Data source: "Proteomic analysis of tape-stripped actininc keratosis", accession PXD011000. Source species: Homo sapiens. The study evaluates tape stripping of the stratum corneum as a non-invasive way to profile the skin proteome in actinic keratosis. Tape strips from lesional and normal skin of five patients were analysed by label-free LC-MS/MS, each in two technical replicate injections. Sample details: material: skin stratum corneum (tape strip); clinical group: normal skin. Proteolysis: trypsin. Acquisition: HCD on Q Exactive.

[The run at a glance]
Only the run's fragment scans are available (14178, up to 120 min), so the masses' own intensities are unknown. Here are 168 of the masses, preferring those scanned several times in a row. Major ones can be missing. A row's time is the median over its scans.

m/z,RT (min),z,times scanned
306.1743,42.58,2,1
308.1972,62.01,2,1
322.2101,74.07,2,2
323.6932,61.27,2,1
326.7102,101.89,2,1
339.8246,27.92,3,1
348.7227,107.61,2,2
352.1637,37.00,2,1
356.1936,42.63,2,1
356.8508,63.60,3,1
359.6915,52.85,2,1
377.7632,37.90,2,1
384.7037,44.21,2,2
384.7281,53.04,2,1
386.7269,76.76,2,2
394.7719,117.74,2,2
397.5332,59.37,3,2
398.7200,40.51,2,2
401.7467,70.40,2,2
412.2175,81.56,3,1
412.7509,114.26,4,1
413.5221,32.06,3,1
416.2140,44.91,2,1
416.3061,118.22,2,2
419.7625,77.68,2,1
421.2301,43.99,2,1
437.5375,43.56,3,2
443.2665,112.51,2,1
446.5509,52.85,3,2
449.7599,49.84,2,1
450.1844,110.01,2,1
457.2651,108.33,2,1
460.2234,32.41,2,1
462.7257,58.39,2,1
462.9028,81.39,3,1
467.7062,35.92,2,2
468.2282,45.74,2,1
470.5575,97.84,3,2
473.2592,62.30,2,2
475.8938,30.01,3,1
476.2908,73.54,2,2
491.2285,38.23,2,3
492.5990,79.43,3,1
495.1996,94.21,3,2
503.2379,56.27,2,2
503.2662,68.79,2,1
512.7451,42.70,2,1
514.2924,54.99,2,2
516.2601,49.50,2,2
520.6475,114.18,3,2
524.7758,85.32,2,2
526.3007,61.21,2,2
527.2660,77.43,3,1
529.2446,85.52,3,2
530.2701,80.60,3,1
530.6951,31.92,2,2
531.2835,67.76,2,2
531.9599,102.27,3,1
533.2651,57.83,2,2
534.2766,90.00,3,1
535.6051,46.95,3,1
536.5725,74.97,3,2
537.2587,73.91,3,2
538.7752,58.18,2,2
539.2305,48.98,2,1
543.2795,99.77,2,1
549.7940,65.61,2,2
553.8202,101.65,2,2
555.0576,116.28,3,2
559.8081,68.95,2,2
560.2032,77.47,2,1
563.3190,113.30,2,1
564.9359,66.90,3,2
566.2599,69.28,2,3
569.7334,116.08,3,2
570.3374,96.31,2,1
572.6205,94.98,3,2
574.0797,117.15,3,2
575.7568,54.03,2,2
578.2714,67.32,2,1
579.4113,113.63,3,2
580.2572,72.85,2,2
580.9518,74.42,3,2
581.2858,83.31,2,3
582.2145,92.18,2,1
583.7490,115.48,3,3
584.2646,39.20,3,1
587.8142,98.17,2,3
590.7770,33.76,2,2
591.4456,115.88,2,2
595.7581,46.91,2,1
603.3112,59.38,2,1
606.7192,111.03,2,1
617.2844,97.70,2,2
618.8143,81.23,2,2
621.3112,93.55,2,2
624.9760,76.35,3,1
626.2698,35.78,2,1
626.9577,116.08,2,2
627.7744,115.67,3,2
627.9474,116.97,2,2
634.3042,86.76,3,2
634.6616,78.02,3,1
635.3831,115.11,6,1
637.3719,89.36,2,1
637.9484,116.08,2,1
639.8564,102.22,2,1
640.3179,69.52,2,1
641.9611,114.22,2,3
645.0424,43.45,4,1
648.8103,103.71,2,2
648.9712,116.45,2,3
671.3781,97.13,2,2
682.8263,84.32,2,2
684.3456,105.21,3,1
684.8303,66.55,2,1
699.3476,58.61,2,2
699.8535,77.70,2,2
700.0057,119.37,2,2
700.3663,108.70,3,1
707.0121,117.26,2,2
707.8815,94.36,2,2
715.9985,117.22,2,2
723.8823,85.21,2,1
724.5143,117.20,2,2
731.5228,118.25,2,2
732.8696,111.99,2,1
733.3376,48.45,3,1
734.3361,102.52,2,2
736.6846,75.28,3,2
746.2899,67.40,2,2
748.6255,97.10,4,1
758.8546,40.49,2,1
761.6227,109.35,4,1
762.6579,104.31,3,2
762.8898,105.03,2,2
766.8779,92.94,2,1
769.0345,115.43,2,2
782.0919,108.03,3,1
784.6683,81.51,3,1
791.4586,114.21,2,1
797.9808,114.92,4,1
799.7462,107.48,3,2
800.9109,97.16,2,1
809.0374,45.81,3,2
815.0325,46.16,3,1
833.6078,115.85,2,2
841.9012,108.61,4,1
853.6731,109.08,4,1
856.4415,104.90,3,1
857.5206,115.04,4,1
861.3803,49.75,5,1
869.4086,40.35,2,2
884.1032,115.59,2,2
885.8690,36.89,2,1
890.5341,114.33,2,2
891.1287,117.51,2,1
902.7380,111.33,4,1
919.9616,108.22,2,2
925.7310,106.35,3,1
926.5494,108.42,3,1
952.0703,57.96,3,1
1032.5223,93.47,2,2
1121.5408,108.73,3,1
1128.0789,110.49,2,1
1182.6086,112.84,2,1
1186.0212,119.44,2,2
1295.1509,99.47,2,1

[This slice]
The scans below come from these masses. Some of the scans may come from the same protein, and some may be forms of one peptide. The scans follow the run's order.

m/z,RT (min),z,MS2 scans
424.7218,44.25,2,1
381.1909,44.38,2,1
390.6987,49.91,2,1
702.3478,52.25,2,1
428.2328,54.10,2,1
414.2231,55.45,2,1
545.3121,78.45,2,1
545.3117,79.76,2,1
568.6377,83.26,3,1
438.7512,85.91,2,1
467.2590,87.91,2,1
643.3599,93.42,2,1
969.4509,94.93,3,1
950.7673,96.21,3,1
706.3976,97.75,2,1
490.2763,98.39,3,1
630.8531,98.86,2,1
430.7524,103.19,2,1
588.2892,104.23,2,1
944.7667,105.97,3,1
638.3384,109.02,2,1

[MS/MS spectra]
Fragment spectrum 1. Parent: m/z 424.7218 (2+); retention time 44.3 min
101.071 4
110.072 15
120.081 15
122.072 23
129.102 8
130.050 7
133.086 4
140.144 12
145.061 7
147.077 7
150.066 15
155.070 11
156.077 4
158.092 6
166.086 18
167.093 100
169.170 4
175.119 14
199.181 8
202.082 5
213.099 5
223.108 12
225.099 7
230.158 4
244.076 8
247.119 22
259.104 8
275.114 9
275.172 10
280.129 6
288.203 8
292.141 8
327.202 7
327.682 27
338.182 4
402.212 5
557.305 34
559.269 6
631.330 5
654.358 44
Peak annotations: 175.12 -> y1 +R; 557.31 -> y5; 654.36 -> y6 +P; 327.68 -> y6++; 292.14 -> b2 +[Carbamidomethyl]-HP; 158.09 -> y1-NH3; 167.09 -> a1; 110.07 -> immonium H
Possible peptides:
#1 [Carbamidomethyl]-HPPSPTR (low)
#2 H[Carbamidomethyl]PPSPTR (low)
Too few site-determining ions to place the modification firmly.
Protein: Extracellular matrix protein 1 (ECM1, Q16610)

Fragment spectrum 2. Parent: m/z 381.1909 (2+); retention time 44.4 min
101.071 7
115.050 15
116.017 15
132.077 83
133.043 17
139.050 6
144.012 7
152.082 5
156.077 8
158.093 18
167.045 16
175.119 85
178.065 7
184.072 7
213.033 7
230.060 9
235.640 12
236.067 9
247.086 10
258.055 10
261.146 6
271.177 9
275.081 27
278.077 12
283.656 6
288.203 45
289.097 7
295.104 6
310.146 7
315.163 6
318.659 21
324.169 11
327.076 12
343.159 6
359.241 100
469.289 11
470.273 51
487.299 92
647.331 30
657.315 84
Peak annotations: 175.12 -> y1 +R; 288.20 -> y2 +L; 359.24 -> y3 +A; 487.30 -> y5 +AG; 647.33 -> y6 +C[Carbamidomethyl]; 324.17 -> y6++; 275.08 -> b2 +NC[Carbamidomethyl]; 158.09 -> y1-NH3; 271.18 -> y2-NH3; 470.27 -> y5-NH3; 235.64 -> y5-NH3++; 258.06 -> b2-NH3; 247.09 -> a2; 289.10 -> internal-C[Carbamidomethyl]AG; 133.04 -> immonium C(cam)
Possible peptides:
#1 NC[Carbamidomethyl]AGALR (medium)

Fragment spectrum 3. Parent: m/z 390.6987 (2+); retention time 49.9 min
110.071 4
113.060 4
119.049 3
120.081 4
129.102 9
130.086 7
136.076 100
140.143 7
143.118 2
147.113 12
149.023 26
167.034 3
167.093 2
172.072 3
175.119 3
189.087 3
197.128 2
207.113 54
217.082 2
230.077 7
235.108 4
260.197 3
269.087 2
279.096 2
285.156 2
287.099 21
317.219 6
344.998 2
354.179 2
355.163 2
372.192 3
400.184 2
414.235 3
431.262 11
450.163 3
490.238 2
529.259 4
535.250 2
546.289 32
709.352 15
Peak annotations: 147.11 -> y1 +K; 260.20 -> y2 +I; 317.22 -> y3 +G; 431.26 -> y4 +N; 546.29 -> y5 +D; 709.35 -> y6 +Y; 235.11 -> b2 +AY; 129.10 -> y1-H2O; 130.09 -> y1-NH3; 414.24 -> y4-NH3; 529.26 -> y5-NH3; 207.11 -> a2; 172.07 -> internal-NG; 230.08 -> internal-DN; 279.10 -> internal-YD; 285.16 -> internal-NGI; 287.10 -> internal-DNG; 400.18 -> internal-DNGI; 450.16 -> internal-YDNG; 136.08 -> immonium Y
Possible peptides:
#1 AYDNGIK (high)
Protein: Carboxypeptidase A4 (CPA4, Q9UI42)

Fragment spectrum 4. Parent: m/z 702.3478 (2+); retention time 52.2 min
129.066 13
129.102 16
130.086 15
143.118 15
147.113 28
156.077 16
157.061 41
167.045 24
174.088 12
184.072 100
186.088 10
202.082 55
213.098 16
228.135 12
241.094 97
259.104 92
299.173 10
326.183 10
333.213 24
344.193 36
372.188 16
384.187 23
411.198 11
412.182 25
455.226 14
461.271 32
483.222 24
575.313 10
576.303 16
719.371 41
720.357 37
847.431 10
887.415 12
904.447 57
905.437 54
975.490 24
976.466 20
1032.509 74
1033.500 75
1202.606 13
Peak annotations: 147.11 -> y1 +K; 333.21 -> y3 +SV; 461.27 -> y5 +GA; 575.31 -> y6 +N; 719.37 -> y8 +GS; 847.43 -> y9 +Q; 904.45 -> y10 +G; 975.49 -> y11 +A; 1032.51 -> y12 +G; 1202.61 -> y14 +GL; 202.08 -> b2 +[Carbamidomethyl]-GS; 259.10 -> b3 +G; 372.19 -> b4 +L; 129.10 -> y1-H2O; 130.09 -> y1-NH3; 887.42 -> y10-NH3; 184.07 -> b2-H2O; 241.09 -> b3-H2O; 411.20 -> b5-H2O; 174.09 -> a2; 344.19 -> a4; 129.07 -> internal-GA; 186.09 -> internal-GQ; 228.14 -> internal-GLG; 299.17 -> internal-GLGA
Possible peptides:
#1 [Carbamidomethyl]-GSGLGAGQGSNGASVK (low)
Protein: Protein KPLCE (KPLCE, Q5T750), if the peptide is right

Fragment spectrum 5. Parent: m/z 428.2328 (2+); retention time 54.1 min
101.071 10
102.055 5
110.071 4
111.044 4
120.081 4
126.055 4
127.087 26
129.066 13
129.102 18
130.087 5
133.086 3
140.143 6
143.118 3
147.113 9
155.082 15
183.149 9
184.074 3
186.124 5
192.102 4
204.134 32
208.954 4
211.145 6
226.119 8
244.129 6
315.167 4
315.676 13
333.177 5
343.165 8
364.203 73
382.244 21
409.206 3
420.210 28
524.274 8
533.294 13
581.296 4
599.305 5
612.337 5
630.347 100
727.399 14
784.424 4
Peak annotations: 147.11 -> y1 +K; 204.13 -> y2 +G; 333.18 -> y3 +E; 420.21 -> y4 +S; 533.29 -> y5 +I; 630.35 -> y6 +P; 315.68 -> y6++; 727.40 -> y7 +P; 364.20 -> y7++; 784.42 -> y8 +G; 129.07 -> b2 +AG; 226.12 -> b3 +P; 129.10 -> y1-H2O; 130.09 -> y1-NH3; 186.12 -> y2-H2O; 315.17 -> y3-H2O; 612.34 -> y6-H2O; 101.07 -> a2; 127.09 -> internal-GP-CO; 155.08 -> internal-GP; 183.15 -> internal-PI-CO; 211.15 -> internal-PI; 524.27 -> internal-PPISE; 581.30 -> internal-PPISEG; 102.06 -> immonium E
Possible peptides:
#1 AGPPISEGK (high)
Protein: Corneodesmosin (CDSN, Q15517)

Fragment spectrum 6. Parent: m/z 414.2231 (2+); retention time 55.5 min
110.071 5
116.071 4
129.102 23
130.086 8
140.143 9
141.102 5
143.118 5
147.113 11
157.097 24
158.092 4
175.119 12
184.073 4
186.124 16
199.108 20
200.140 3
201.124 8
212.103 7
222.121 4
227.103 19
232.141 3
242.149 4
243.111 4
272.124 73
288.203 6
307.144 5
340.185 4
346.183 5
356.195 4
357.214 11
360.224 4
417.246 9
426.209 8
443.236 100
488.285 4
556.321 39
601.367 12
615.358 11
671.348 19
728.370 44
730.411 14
Peak annotations: 175.12 -> y1 +R; 232.14 -> y2 +G; 346.18 -> y3 +N; 443.24 -> y4 +P; 222.12 -> y4++; 556.32 -> y5 +L; 671.35 -> y6 +D; 728.37 -> y7 +G; 157.10 -> b2 +VG; 272.12 -> b3 +D; 158.09 -> y1-NH3; 426.21 -> y4-NH3; 129.10 -> a2; 212.10 -> internal-PN
Possible peptides:
#1 VGDLPNGR (high)
Protein: Mucin-like protein 1 (MUCL1, Q96DR8)

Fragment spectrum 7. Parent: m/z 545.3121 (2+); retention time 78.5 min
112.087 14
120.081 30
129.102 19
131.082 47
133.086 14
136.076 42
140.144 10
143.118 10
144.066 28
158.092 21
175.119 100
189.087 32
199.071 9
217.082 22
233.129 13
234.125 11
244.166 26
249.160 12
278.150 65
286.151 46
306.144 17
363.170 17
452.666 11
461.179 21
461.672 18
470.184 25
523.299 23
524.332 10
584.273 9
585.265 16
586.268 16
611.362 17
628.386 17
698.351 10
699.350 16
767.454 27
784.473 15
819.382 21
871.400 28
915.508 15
Peak annotations: 175.12 -> y1 +R; 628.39 -> y5; 784.47 -> y7 +GV; 306.14 -> b2 +[Carbamidomethyl]-TF; 363.17 -> b3 +G; 915.51 -> b8; 158.09 -> y1-NH3; 524.33 -> y4-NH3; 611.36 -> y5-NH3; 767.45 -> y7-NH3; 131.08 -> a1; 278.15 -> a2; 112.09 -> immonium R-NH3; 120.08 -> immonium F
Possible peptides:
#1 [Carbamidomethyl]-TFGVSPLRR (low)
Protein: Protein KPLCE (KPLCE, Q5T750), if the peptide is right

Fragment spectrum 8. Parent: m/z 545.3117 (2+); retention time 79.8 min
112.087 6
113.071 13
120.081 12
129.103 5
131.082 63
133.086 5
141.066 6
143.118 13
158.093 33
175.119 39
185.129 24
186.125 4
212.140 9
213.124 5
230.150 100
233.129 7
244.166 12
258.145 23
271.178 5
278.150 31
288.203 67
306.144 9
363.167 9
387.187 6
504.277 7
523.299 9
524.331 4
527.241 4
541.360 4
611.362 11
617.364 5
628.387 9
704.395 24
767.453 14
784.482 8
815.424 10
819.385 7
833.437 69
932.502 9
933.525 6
Peak annotations: 175.12 -> y1 +R; 541.36 -> y4 +PLR; 271.18 -> y4++; 628.39 -> y5 +S; 784.48 -> y7 +GV; 306.14 -> b2 +[Carbamidomethyl]-TF; 363.17 -> b3 +G; 158.09 -> y1-NH3; 524.33 -> y4-NH3; 611.36 -> y5-NH3; 767.45 -> y7-NH3; 131.08 -> a1; 278.15 -> a2; 112.09 -> immonium R-NH3; 120.08 -> immonium F
Possible peptides:
#1 [Carbamidomethyl]-TFGVSPLRR (medium)
Protein: Protein KPLCE (KPLCE, Q5T750), if the peptide is right

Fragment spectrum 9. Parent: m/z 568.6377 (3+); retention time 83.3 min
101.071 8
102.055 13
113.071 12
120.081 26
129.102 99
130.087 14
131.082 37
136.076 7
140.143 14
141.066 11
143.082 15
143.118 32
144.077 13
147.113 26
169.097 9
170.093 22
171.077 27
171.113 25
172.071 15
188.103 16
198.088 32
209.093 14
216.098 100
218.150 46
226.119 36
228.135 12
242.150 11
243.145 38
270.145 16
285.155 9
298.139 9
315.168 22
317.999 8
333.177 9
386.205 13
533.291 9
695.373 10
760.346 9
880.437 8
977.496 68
Peak annotations: 147.11 -> y1 +K; 218.15 -> y2 +A; 333.18 -> y3 +D; 533.29 -> y5 +TV; 880.44 -> y8 +AEF; 977.50 -> y9 +P; 695.37 -> y13++; 216.10 -> b2 +[Carbamidomethyl]-TG; 315.17 -> b3 +V; 386.21 -> b4 +A; 129.10 -> y1-H2O; 130.09 -> y1-NH3; 198.09 -> b2-H2O; 131.08 -> a1; 188.10 -> a2; 143.12 -> internal-VA-CO; 169.10 -> internal-PA; 171.11 -> internal-VA; 228.14 -> internal-GVA; 243.15 -> internal-NK; 285.16 -> internal-AVN; 298.14 -> internal-PAE; 102.06 -> immonium E; 120.08 -> immonium F
Possible peptides:
#1 [Carbamidomethyl]-TGVAVNKPAEFTVDAK (medium)
Protein: Filamin-A (FLNA, P21333), if the peptide is right

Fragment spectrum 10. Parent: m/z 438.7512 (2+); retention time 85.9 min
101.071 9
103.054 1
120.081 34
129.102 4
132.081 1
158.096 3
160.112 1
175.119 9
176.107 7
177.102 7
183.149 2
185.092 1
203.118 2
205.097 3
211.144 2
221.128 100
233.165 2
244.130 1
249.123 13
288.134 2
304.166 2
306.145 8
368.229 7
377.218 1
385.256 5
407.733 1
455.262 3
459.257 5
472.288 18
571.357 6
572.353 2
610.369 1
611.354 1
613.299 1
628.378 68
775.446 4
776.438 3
Peak annotations: 175.12 -> y1 +R; 385.26 -> y3 +PL; 472.29 -> y4 +S; 571.36 -> y5 +V; 628.38 -> y6 +G; 775.45 -> y7 +F; 249.12 -> b2 +TF; 306.15 -> b3 +G; 368.23 -> y3-NH3; 455.26 -> y4-NH3; 610.37 -> y6-H2O; 611.35 -> y6-NH3; 288.13 -> b3-H2O; 221.13 -> a2; 177.10 -> internal-FG-CO; 183.15 -> internal-PL-CO; 185.09 -> internal-SP; 205.10 -> internal-FG; 211.14 -> internal-PL; 244.13 -> internal-GVS; 304.17 -> internal-FGV; 120.08 -> immonium F
Possible peptides:
#1 TFGVSPLR (high)
Protein: Protein KPLCE (KPLCE, Q5T750)

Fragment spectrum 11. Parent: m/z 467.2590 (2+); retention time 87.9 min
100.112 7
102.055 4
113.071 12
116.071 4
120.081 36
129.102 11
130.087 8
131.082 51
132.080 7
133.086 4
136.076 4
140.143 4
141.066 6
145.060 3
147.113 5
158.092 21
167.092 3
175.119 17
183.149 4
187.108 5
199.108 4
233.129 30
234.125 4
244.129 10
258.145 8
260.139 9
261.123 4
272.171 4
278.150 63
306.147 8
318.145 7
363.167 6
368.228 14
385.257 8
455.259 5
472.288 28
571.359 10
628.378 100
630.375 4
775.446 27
Relative to scan 10, the neutral mass is about 57.02 Da heavier. The peaks in common include that scan's y1, y3, y4, y5, y6 and y7. Shifted by that mass: scan 10's b2 to 306.15, b3 to 363.17.
Peak annotations: 175.12 -> y1 +R; 385.26 -> y3 +PL; 472.29 -> y4 +S; 571.36 -> y5 +V; 628.38 -> y6 +G; 775.45 -> y7 +F; 306.15 -> b2 +[Carbamidomethyl]-TF; 363.17 -> b3 +G; 158.09 -> y1-NH3; 368.23 -> y3-NH3; 455.26 -> y4-NH3; 131.08 -> a1; 278.15 -> a2; 187.11 -> internal-VS; 244.13 -> internal-GVS; 120.08 -> immonium F
Possible peptides:
#1 [Carbamidomethyl]-TFGVSPLR (fairly high)
Protein: Protein KPLCE (KPLCE, Q5T750)

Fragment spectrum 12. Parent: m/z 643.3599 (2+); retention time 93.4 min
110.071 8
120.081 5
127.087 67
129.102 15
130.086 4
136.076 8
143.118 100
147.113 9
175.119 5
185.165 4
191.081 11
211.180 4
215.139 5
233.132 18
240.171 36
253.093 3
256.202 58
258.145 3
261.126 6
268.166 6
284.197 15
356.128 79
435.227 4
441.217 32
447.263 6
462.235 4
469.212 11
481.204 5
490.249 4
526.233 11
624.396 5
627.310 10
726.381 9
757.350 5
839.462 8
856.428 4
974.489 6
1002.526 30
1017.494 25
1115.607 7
Peak annotations: 147.11 -> y1 +K; 490.25 -> y4 +DEV; 627.31 -> y5 +H; 726.38 -> y6 +V; 839.46 -> y7 +I; 1002.53 -> y8 +Y; 1115.61 -> y9 +I; 284.20 -> b2 +[Carbamidomethyl]-II; 447.26 -> b3 +Y; 129.10 -> y1-H2O; 130.09 -> y1-NH3; 143.12 -> a1; 256.20 -> a2; 253.09 -> internal-HD; 481.20 -> internal-VHDE; 110.07 -> immonium H; 136.08 -> immonium Y
Possible peptides:
#1 [Carbamidomethyl]-IIYIVHDEVK (fairly high)
Protein: Proteasome subunit alpha type-3 (PSMA3, P25788)

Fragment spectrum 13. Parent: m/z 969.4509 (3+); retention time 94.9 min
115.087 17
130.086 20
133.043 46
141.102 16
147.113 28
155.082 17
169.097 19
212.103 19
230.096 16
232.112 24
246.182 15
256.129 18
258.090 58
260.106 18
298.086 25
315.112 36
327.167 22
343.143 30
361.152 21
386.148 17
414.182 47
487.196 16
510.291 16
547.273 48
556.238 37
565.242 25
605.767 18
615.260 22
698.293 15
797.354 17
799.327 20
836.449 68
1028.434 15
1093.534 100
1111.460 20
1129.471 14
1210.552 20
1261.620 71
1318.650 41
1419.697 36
Peak annotations: 147.11 -> y1 +K; 246.18 -> y2 +V; 510.29 -> y4 +TY; 836.45 -> y7 +PTQ; 1093.53 -> y9 +PC[Carbamidomethyl]; 547.27 -> y9++; 1261.62 -> y11 +PA; 1318.65 -> y12 +G; 1419.70 -> y13 +T; 315.11 -> b2 +[Carbamidomethyl]-C[Carbamidomethyl]P; 414.18 -> b3 +V; 799.33 -> b6 +PC[Carbamidomethyl]Q; 1028.43 -> b8 +TQ; 1129.47 -> b9 +T; 130.09 -> y1-NH3; 1111.46 -> b9-H2O; 1210.55 -> b10-H2O; 141.10 -> internal-PA-CO; 155.08 -> internal-GP; 169.10 -> internal-PA; 230.10 -> internal-PC[Carbamidomethyl]-CO; 232.11 -> internal-VC[Carbamidomethyl]-CO; 256.13 -> internal-TGP; 258.09 -> internal-PC[Carbamidomethyl]; 260.11 -> internal-VC[Carbamidomethyl]; 327.17 -> internal-PTQ; 343.14 -> internal-TVC[Carbamidomethyl]-H2O; 361.15 -> internal-TVC[Carbamidomethyl]; 386.15 -> internal-PC[Carbamidomethyl]Q; 487.20 -> internal-PC[Carbamidomethyl]QT; 615.26 -> internal-PC[Carbamidomethyl]QTQ; 133.04 -> immonium C(cam)
Possible peptides:
#1 [Carbamidomethyl]-C[Carbamidomethyl]PVPC[Carbamidomethyl]QTQTVC[Carbamidomethyl]VTGPAPC[Carbamidomethyl]PTQTYVK (low)
Protein: Protein KPLCE (KPLCE, Q5T750), if the peptide is right

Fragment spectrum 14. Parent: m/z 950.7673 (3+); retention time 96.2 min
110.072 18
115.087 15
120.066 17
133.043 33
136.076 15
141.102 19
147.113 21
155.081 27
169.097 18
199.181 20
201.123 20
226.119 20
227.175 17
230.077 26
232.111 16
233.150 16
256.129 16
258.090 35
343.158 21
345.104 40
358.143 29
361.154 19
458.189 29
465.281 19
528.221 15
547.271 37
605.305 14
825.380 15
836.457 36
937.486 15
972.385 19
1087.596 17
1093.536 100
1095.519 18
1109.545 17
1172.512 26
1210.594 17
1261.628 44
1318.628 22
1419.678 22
Peak annotations: 147.11 -> y1 +K; 836.46 -> y7; 1093.54 -> y9 +PC[Carbamidomethyl]; 547.27 -> y9++; 1261.63 -> y11 +PA; 1318.63 -> y12 +G; 1419.68 -> y13 +T; 258.09 -> b2 +C[Carbamidomethyl]P; 972.39 -> b8; 1172.51 -> b10 +TV; 133.04 -> a1; 141.10 -> internal-PA-CO; 155.08 -> internal-GP; 169.10 -> internal-PA; 201.12 -> internal-TV; 226.12 -> internal-GPA; 256.13 -> internal-TGP; 361.15 -> internal-TVC[Carbamidomethyl]; 136.08 -> immonium Y
Possible peptides:
#1 C[Carbamidomethyl]PVPC[Carbamidomethyl]QTQ[Deamidated]TVC[Carbamidomethyl]VTGPAPC[Carbamidomethyl]PTQTYVK (very low)
#2 C[Carbamidomethyl]PVPC[Carbamidomethyl]Q[Deamidated]TQTVC[Carbamidomethyl]VTGPAPC[Carbamidomethyl]PTQTYVK (very low)
Too few site-determining ions to place the modification firmly.
Protein: Protein KPLCE (KPLCE, Q5T750), if the peptide is right

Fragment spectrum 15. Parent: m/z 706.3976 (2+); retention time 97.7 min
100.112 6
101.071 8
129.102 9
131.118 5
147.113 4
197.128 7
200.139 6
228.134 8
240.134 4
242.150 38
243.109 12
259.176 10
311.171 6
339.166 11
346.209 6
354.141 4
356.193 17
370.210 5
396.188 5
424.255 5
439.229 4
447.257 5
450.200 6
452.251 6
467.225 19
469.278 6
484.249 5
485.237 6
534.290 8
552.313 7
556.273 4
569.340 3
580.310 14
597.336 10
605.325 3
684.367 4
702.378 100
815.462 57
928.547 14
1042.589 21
Peak annotations: 147.11 -> y1 +K; 346.21 -> y4 +GAA; 447.26 -> y5 +T; 534.29 -> y6 +S; 605.33 -> y7 +A; 702.38 -> y8 +P; 815.46 -> y9 +I; 928.55 -> y10 +I; 1042.59 -> y11 +N; 242.15 -> b3 +GAL; 370.21 -> b4 +Q; 484.25 -> b5 +N; 597.34 -> b6 +I; 129.10 -> y1-H2O; 200.14 -> y2-H2O; 684.37 -> y8-H2O; 467.23 -> b5-NH3; 580.31 -> b6-NH3; 101.07 -> a2; 569.34 -> a6; 228.13 -> internal-NI; 243.11 -> internal-QN; 356.19 -> internal-LQN; 469.28 -> internal-LQNI; 485.24 -> internal-PASTGA
Possible peptides:
#1 GALQNIIPASTGAAK (high)
Protein: Glyceraldehyde-3-phosphate dehydrogenase (GAPDH, P04406)

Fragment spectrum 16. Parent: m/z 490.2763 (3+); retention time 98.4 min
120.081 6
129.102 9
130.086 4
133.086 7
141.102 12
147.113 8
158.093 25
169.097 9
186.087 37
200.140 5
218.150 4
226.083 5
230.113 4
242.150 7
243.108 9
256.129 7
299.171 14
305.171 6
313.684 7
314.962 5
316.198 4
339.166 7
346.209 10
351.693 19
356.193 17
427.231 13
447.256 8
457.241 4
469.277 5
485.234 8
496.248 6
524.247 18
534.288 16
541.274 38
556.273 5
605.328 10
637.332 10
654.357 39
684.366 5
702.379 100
Against scan 15, the neutral mass is about 57.03 Da heavier. Recurring here: that scan's y1, y4, y5, y6, y7 and y8. Shifted by that mass: that scan's b3 to 299.17, b4 to 427.23, b5 to 541.27, b6 to 654.36.
Peak annotations: 147.11 -> y1 +K; 218.15 -> y2 +A; 346.21 -> y4 +GA; 447.26 -> y5 +T; 534.29 -> y6 +S; 605.33 -> y7 +A; 702.38 -> y8 +P; 351.69 -> y8++; 186.09 -> b2 +[Carbamidomethyl]-GA; 299.17 -> b3 +L; 427.23 -> b4 +Q; 541.27 -> b5 +N; 654.36 -> b6 +I; 129.10 -> y1-H2O; 130.09 -> y1-NH3; 200.14 -> y2-H2O; 684.37 -> y8-H2O; 524.25 -> b5-NH3; 637.33 -> b6-NH3; 158.09 -> a2; 141.10 -> internal-PA-CO; 169.10 -> internal-PA; 230.11 -> internal-TGA; 242.15 -> internal-LQ; 243.11 -> internal-QN; 256.13 -> internal-PAS; 356.19 -> internal-LQN; 469.28 -> internal-LQNI; 485.23 -> internal-PASTGA
Possible peptides:
#1 [Carbamidomethyl]-GALQNIIPASTGAAK (medium)
Protein: Glyceraldehyde-3-phosphate dehydrogenase (GAPDH, P04406), if the peptide is right

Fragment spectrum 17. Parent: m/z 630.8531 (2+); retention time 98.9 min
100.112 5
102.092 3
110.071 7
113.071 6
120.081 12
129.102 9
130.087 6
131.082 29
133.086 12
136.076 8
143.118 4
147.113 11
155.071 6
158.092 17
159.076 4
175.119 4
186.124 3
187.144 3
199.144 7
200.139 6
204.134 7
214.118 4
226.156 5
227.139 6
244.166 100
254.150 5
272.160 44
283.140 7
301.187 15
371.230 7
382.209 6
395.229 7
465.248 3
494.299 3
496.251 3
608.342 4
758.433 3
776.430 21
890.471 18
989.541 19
Peak annotations: 147.11 -> y1 +K; 395.23 -> y3 +TF; 494.30 -> y4 +V; 608.34 -> y5 +N; 776.43 -> y7 +PA; 890.47 -> y8 +N; 989.54 -> y9 +V; 159.08 -> b1 +[Carbamidomethyl]-T; 272.16 -> b2 +L; 371.23 -> b3 +V; 129.10 -> y1-H2O; 130.09 -> y1-NH3; 254.15 -> b2-H2O; 131.08 -> a1; 244.17 -> a2; 186.12 -> internal-VN-CO; 214.12 -> internal-VN; 283.14 -> internal-NPA; 382.21 -> internal-VNPA; 120.08 -> immonium F
Possible peptides:
#1 [Carbamidomethyl]-TLVNPANVTFK (fairly high)
Protein: Acyl-protein thioesterase 1 (LYPLA1, O75608)

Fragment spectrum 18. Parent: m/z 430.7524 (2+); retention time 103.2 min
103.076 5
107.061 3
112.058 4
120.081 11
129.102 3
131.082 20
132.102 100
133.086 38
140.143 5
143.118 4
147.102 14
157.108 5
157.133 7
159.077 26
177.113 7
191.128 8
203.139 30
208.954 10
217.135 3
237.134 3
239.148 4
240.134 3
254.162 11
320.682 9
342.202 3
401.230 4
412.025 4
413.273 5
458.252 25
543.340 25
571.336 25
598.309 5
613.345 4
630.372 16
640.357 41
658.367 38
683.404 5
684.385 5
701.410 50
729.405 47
Peak annotations: 132.10 -> y1 +L; 203.14 -> y2 +A; 254.16 -> b2 +RP; 401.23 -> b3 +F; 458.25 -> b4 +G; 571.34 -> b5 +I; 658.37 -> b6 +S; 729.41 -> b7 +A; 237.13 -> b2-NH3; 640.36 -> b6-H2O; 320.68 -> b6-H2O++; 543.34 -> a5; 630.37 -> a6; 701.41 -> a7; 131.08 -> internal-SA-CO; 159.08 -> internal-SA; 120.08 -> immonium F
Possible peptides:
#1 RPFGISAL (high)
Protein: Proteasome subunit alpha type-7 (PSMA7, O14818) (or a close relative)

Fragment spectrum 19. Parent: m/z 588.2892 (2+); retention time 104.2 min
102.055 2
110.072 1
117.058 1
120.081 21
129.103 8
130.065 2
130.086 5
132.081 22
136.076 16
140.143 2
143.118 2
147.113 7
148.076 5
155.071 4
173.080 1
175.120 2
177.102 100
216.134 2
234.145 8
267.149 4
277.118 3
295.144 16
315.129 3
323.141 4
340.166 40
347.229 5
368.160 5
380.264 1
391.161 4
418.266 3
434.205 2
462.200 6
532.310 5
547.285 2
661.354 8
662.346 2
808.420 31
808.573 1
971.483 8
Peak annotations: 147.11 -> y1 +K; 234.15 -> y2 +S; 347.23 -> y3 +L; 418.27 -> y4 +A; 532.31 -> y5 +N; 661.35 -> y6 +E; 808.42 -> y7 +F; 971.48 -> y8 +Y; 368.16 -> b2 +[Carbamidomethyl]-FY; 129.10 -> y1-H2O; 130.09 -> y1-NH3; 216.13 -> y2-H2O; 177.10 -> a1; 340.17 -> a2; 277.12 -> internal-FE; 315.13 -> internal-ENA; 391.16 -> internal-FEN; 462.20 -> internal-FENA; 102.06 -> immonium E; 120.08 -> immonium F; 136.08 -> immonium Y
Possible peptides:
#1 [Carbamidomethyl]-FYFENALSK (fairly high)
Protein: Calcium/calmodulin-dependent protein kinase type II subunit delta (CAMK2D, Q13557)

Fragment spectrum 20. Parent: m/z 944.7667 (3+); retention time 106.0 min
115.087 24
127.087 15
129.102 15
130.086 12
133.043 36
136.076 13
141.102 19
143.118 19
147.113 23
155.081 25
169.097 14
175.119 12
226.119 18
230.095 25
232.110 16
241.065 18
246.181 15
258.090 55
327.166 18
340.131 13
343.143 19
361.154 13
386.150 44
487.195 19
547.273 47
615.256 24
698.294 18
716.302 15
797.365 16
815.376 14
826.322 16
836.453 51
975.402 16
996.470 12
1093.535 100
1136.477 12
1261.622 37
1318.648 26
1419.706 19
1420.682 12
Peak annotations: 147.11 -> y1 +K; 246.18 -> y2 +V; 836.45 -> y7; 1093.54 -> y9 +PC[Carbamidomethyl]; 547.27 -> y9++; 1261.62 -> y11 +PA; 1318.65 -> y12 +G; 1419.71 -> y13 +T; 258.09 -> b2 +C[Carbamidomethyl]P; 826.32 -> b7; 129.10 -> y1-H2O; 130.09 -> y1-NH3; 1136.48 -> b10-H2O; 133.04 -> a1; 230.10 -> a2; 127.09 -> internal-GP-CO; 141.10 -> internal-PA-CO; 155.08 -> internal-GP; 169.10 -> internal-PA; 226.12 -> internal-GPA; 327.17 -> internal-PTQ; 343.14 -> internal-TVC[Carbamidomethyl]-H2O; 361.15 -> internal-TVC[Carbamidomethyl]; 487.20 -> internal-C[Carbamidomethyl]PTQ; 136.08 -> immonium Y
Possible peptides:
#1 C[Carbamidomethyl]PVPC[Carbamidomethyl]Q[Ammonia-loss]TQTVC[Carbamidomethyl]VTGPAPC[Carbamidomethyl]PTQTYVK (very low)
#2 C[Carbamidomethyl]PVPC[Carbamidomethyl]QTQ[Ammonia-loss]TVC[Carbamidomethyl]VTGPAPC[Carbamidomethyl]PTQTYVK (very low)
Too few site-determining ions to place the modification firmly.
Protein: Protein KPLCE (KPLCE, Q5T750), if the peptide is right

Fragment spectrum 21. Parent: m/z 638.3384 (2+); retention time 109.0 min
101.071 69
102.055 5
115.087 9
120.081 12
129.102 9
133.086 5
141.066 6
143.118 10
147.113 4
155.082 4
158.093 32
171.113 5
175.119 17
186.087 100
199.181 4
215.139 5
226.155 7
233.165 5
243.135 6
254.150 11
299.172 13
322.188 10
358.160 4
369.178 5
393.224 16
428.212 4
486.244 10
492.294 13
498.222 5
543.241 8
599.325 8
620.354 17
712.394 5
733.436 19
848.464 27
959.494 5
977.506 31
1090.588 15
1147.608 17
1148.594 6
Peak annotations: 175.12 -> y1 +R; 322.19 -> y2 +F; 393.22 -> y3 +A; 492.29 -> y4 +V; 620.35 -> y5 +Q; 733.44 -> y6 +L; 848.46 -> y7 +D; 977.51 -> y8 +E; 1090.59 -> y9 +L; 1147.61 -> y10 +G; 186.09 -> b2 +[Carbamidomethyl]-AG; 299.17 -> b3 +L; 428.21 -> b4 +E; 543.24 -> b5 +D; 959.49 -> y8-H2O; 101.07 -> a1; 158.09 -> a2; 143.12 -> internal-GL-CO; 171.11 -> internal-GL; 215.14 -> internal-LE-CO; 243.14 -> internal-LE; 358.16 -> internal-LED; 102.06 -> immonium E; 120.08 -> immonium F
Possible peptides:
#1 [Carbamidomethyl]-AGLEDLQVAFR (fairly high)
Protein: Calmodulin-like protein 5 (CALML5, Q9NZT1)

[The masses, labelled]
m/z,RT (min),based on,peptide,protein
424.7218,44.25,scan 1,[Carbamidomethyl]-HPPSPTR (site uncertain),ECM1
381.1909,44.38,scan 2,NC[Carbamidomethyl]AGALR (uncertain),-
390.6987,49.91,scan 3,AYDNGIK,CPA4
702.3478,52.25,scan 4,[Carbamidomethyl]-GSGLGAGQGSNGASVK (uncertain),"KPLCE, if the peptide is right"
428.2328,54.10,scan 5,AGPPISEGK,CDSN
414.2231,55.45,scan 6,VGDLPNGR,MUCL1
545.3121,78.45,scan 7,[Carbamidomethyl]-TFGVSPLRR (only a guess),"KPLCE, if the peptide is right"
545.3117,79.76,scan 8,[Carbamidomethyl]-TFGVSPLRR (uncertain),"KPLCE, if the peptide is right"
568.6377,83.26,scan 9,[Carbamidomethyl]-TGVAVNKPAEFTVDAK (uncertain),"FLNA, if the peptide is right"
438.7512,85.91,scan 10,TFGVSPLR,KPLCE
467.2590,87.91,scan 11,[Carbamidomethyl]-TFGVSPLR,KPLCE
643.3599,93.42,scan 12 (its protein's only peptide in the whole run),[Carbamidomethyl]-IIYIVHDEVK,PSMA3 (rests on one peptide)
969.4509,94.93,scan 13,[Carbamidomethyl]-C[Carbamidomethyl]PVPC[Carbamidomethyl]QTQTVC[Carbamidomethyl]VTGPAPC[Carbamidomethyl]PTQTYVK (uncertain),"KPLCE, if the peptide is right"
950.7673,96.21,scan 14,C[Carbamidomethyl]PVPC[Carbamidomethyl]QTQ[Deamidated]TVC[Carbamidomethyl]VTGPAPC[Carbamidomethyl]PTQTYVK (only a guess),"KPLCE, if the peptide is right"
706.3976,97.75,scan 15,GALQNIIPASTGAAK,GAPDH
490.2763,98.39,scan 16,[Carbamidomethyl]-GALQNIIPASTGAAK (uncertain),"GAPDH, if the peptide is right"
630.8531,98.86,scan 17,[Carbamidomethyl]-TLVNPANVTFK,LYPLA1
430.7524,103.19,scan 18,RPFGISAL,PSMA7 (or a close relative)
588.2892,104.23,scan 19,[Carbamidomethyl]-FYFENALSK,CAMK2D
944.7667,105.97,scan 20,C[Carbamidomethyl]PVPC[Carbamidomethyl]Q[Ammonia-loss]TQTVC[Carbamidomethyl]VTGPAPC[Carbamidomethyl]PTQTYVK (only a guess),"KPLCE, if the peptide is right"
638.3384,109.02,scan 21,[Carbamidomethyl]-AGLEDLQVAFR,CALML5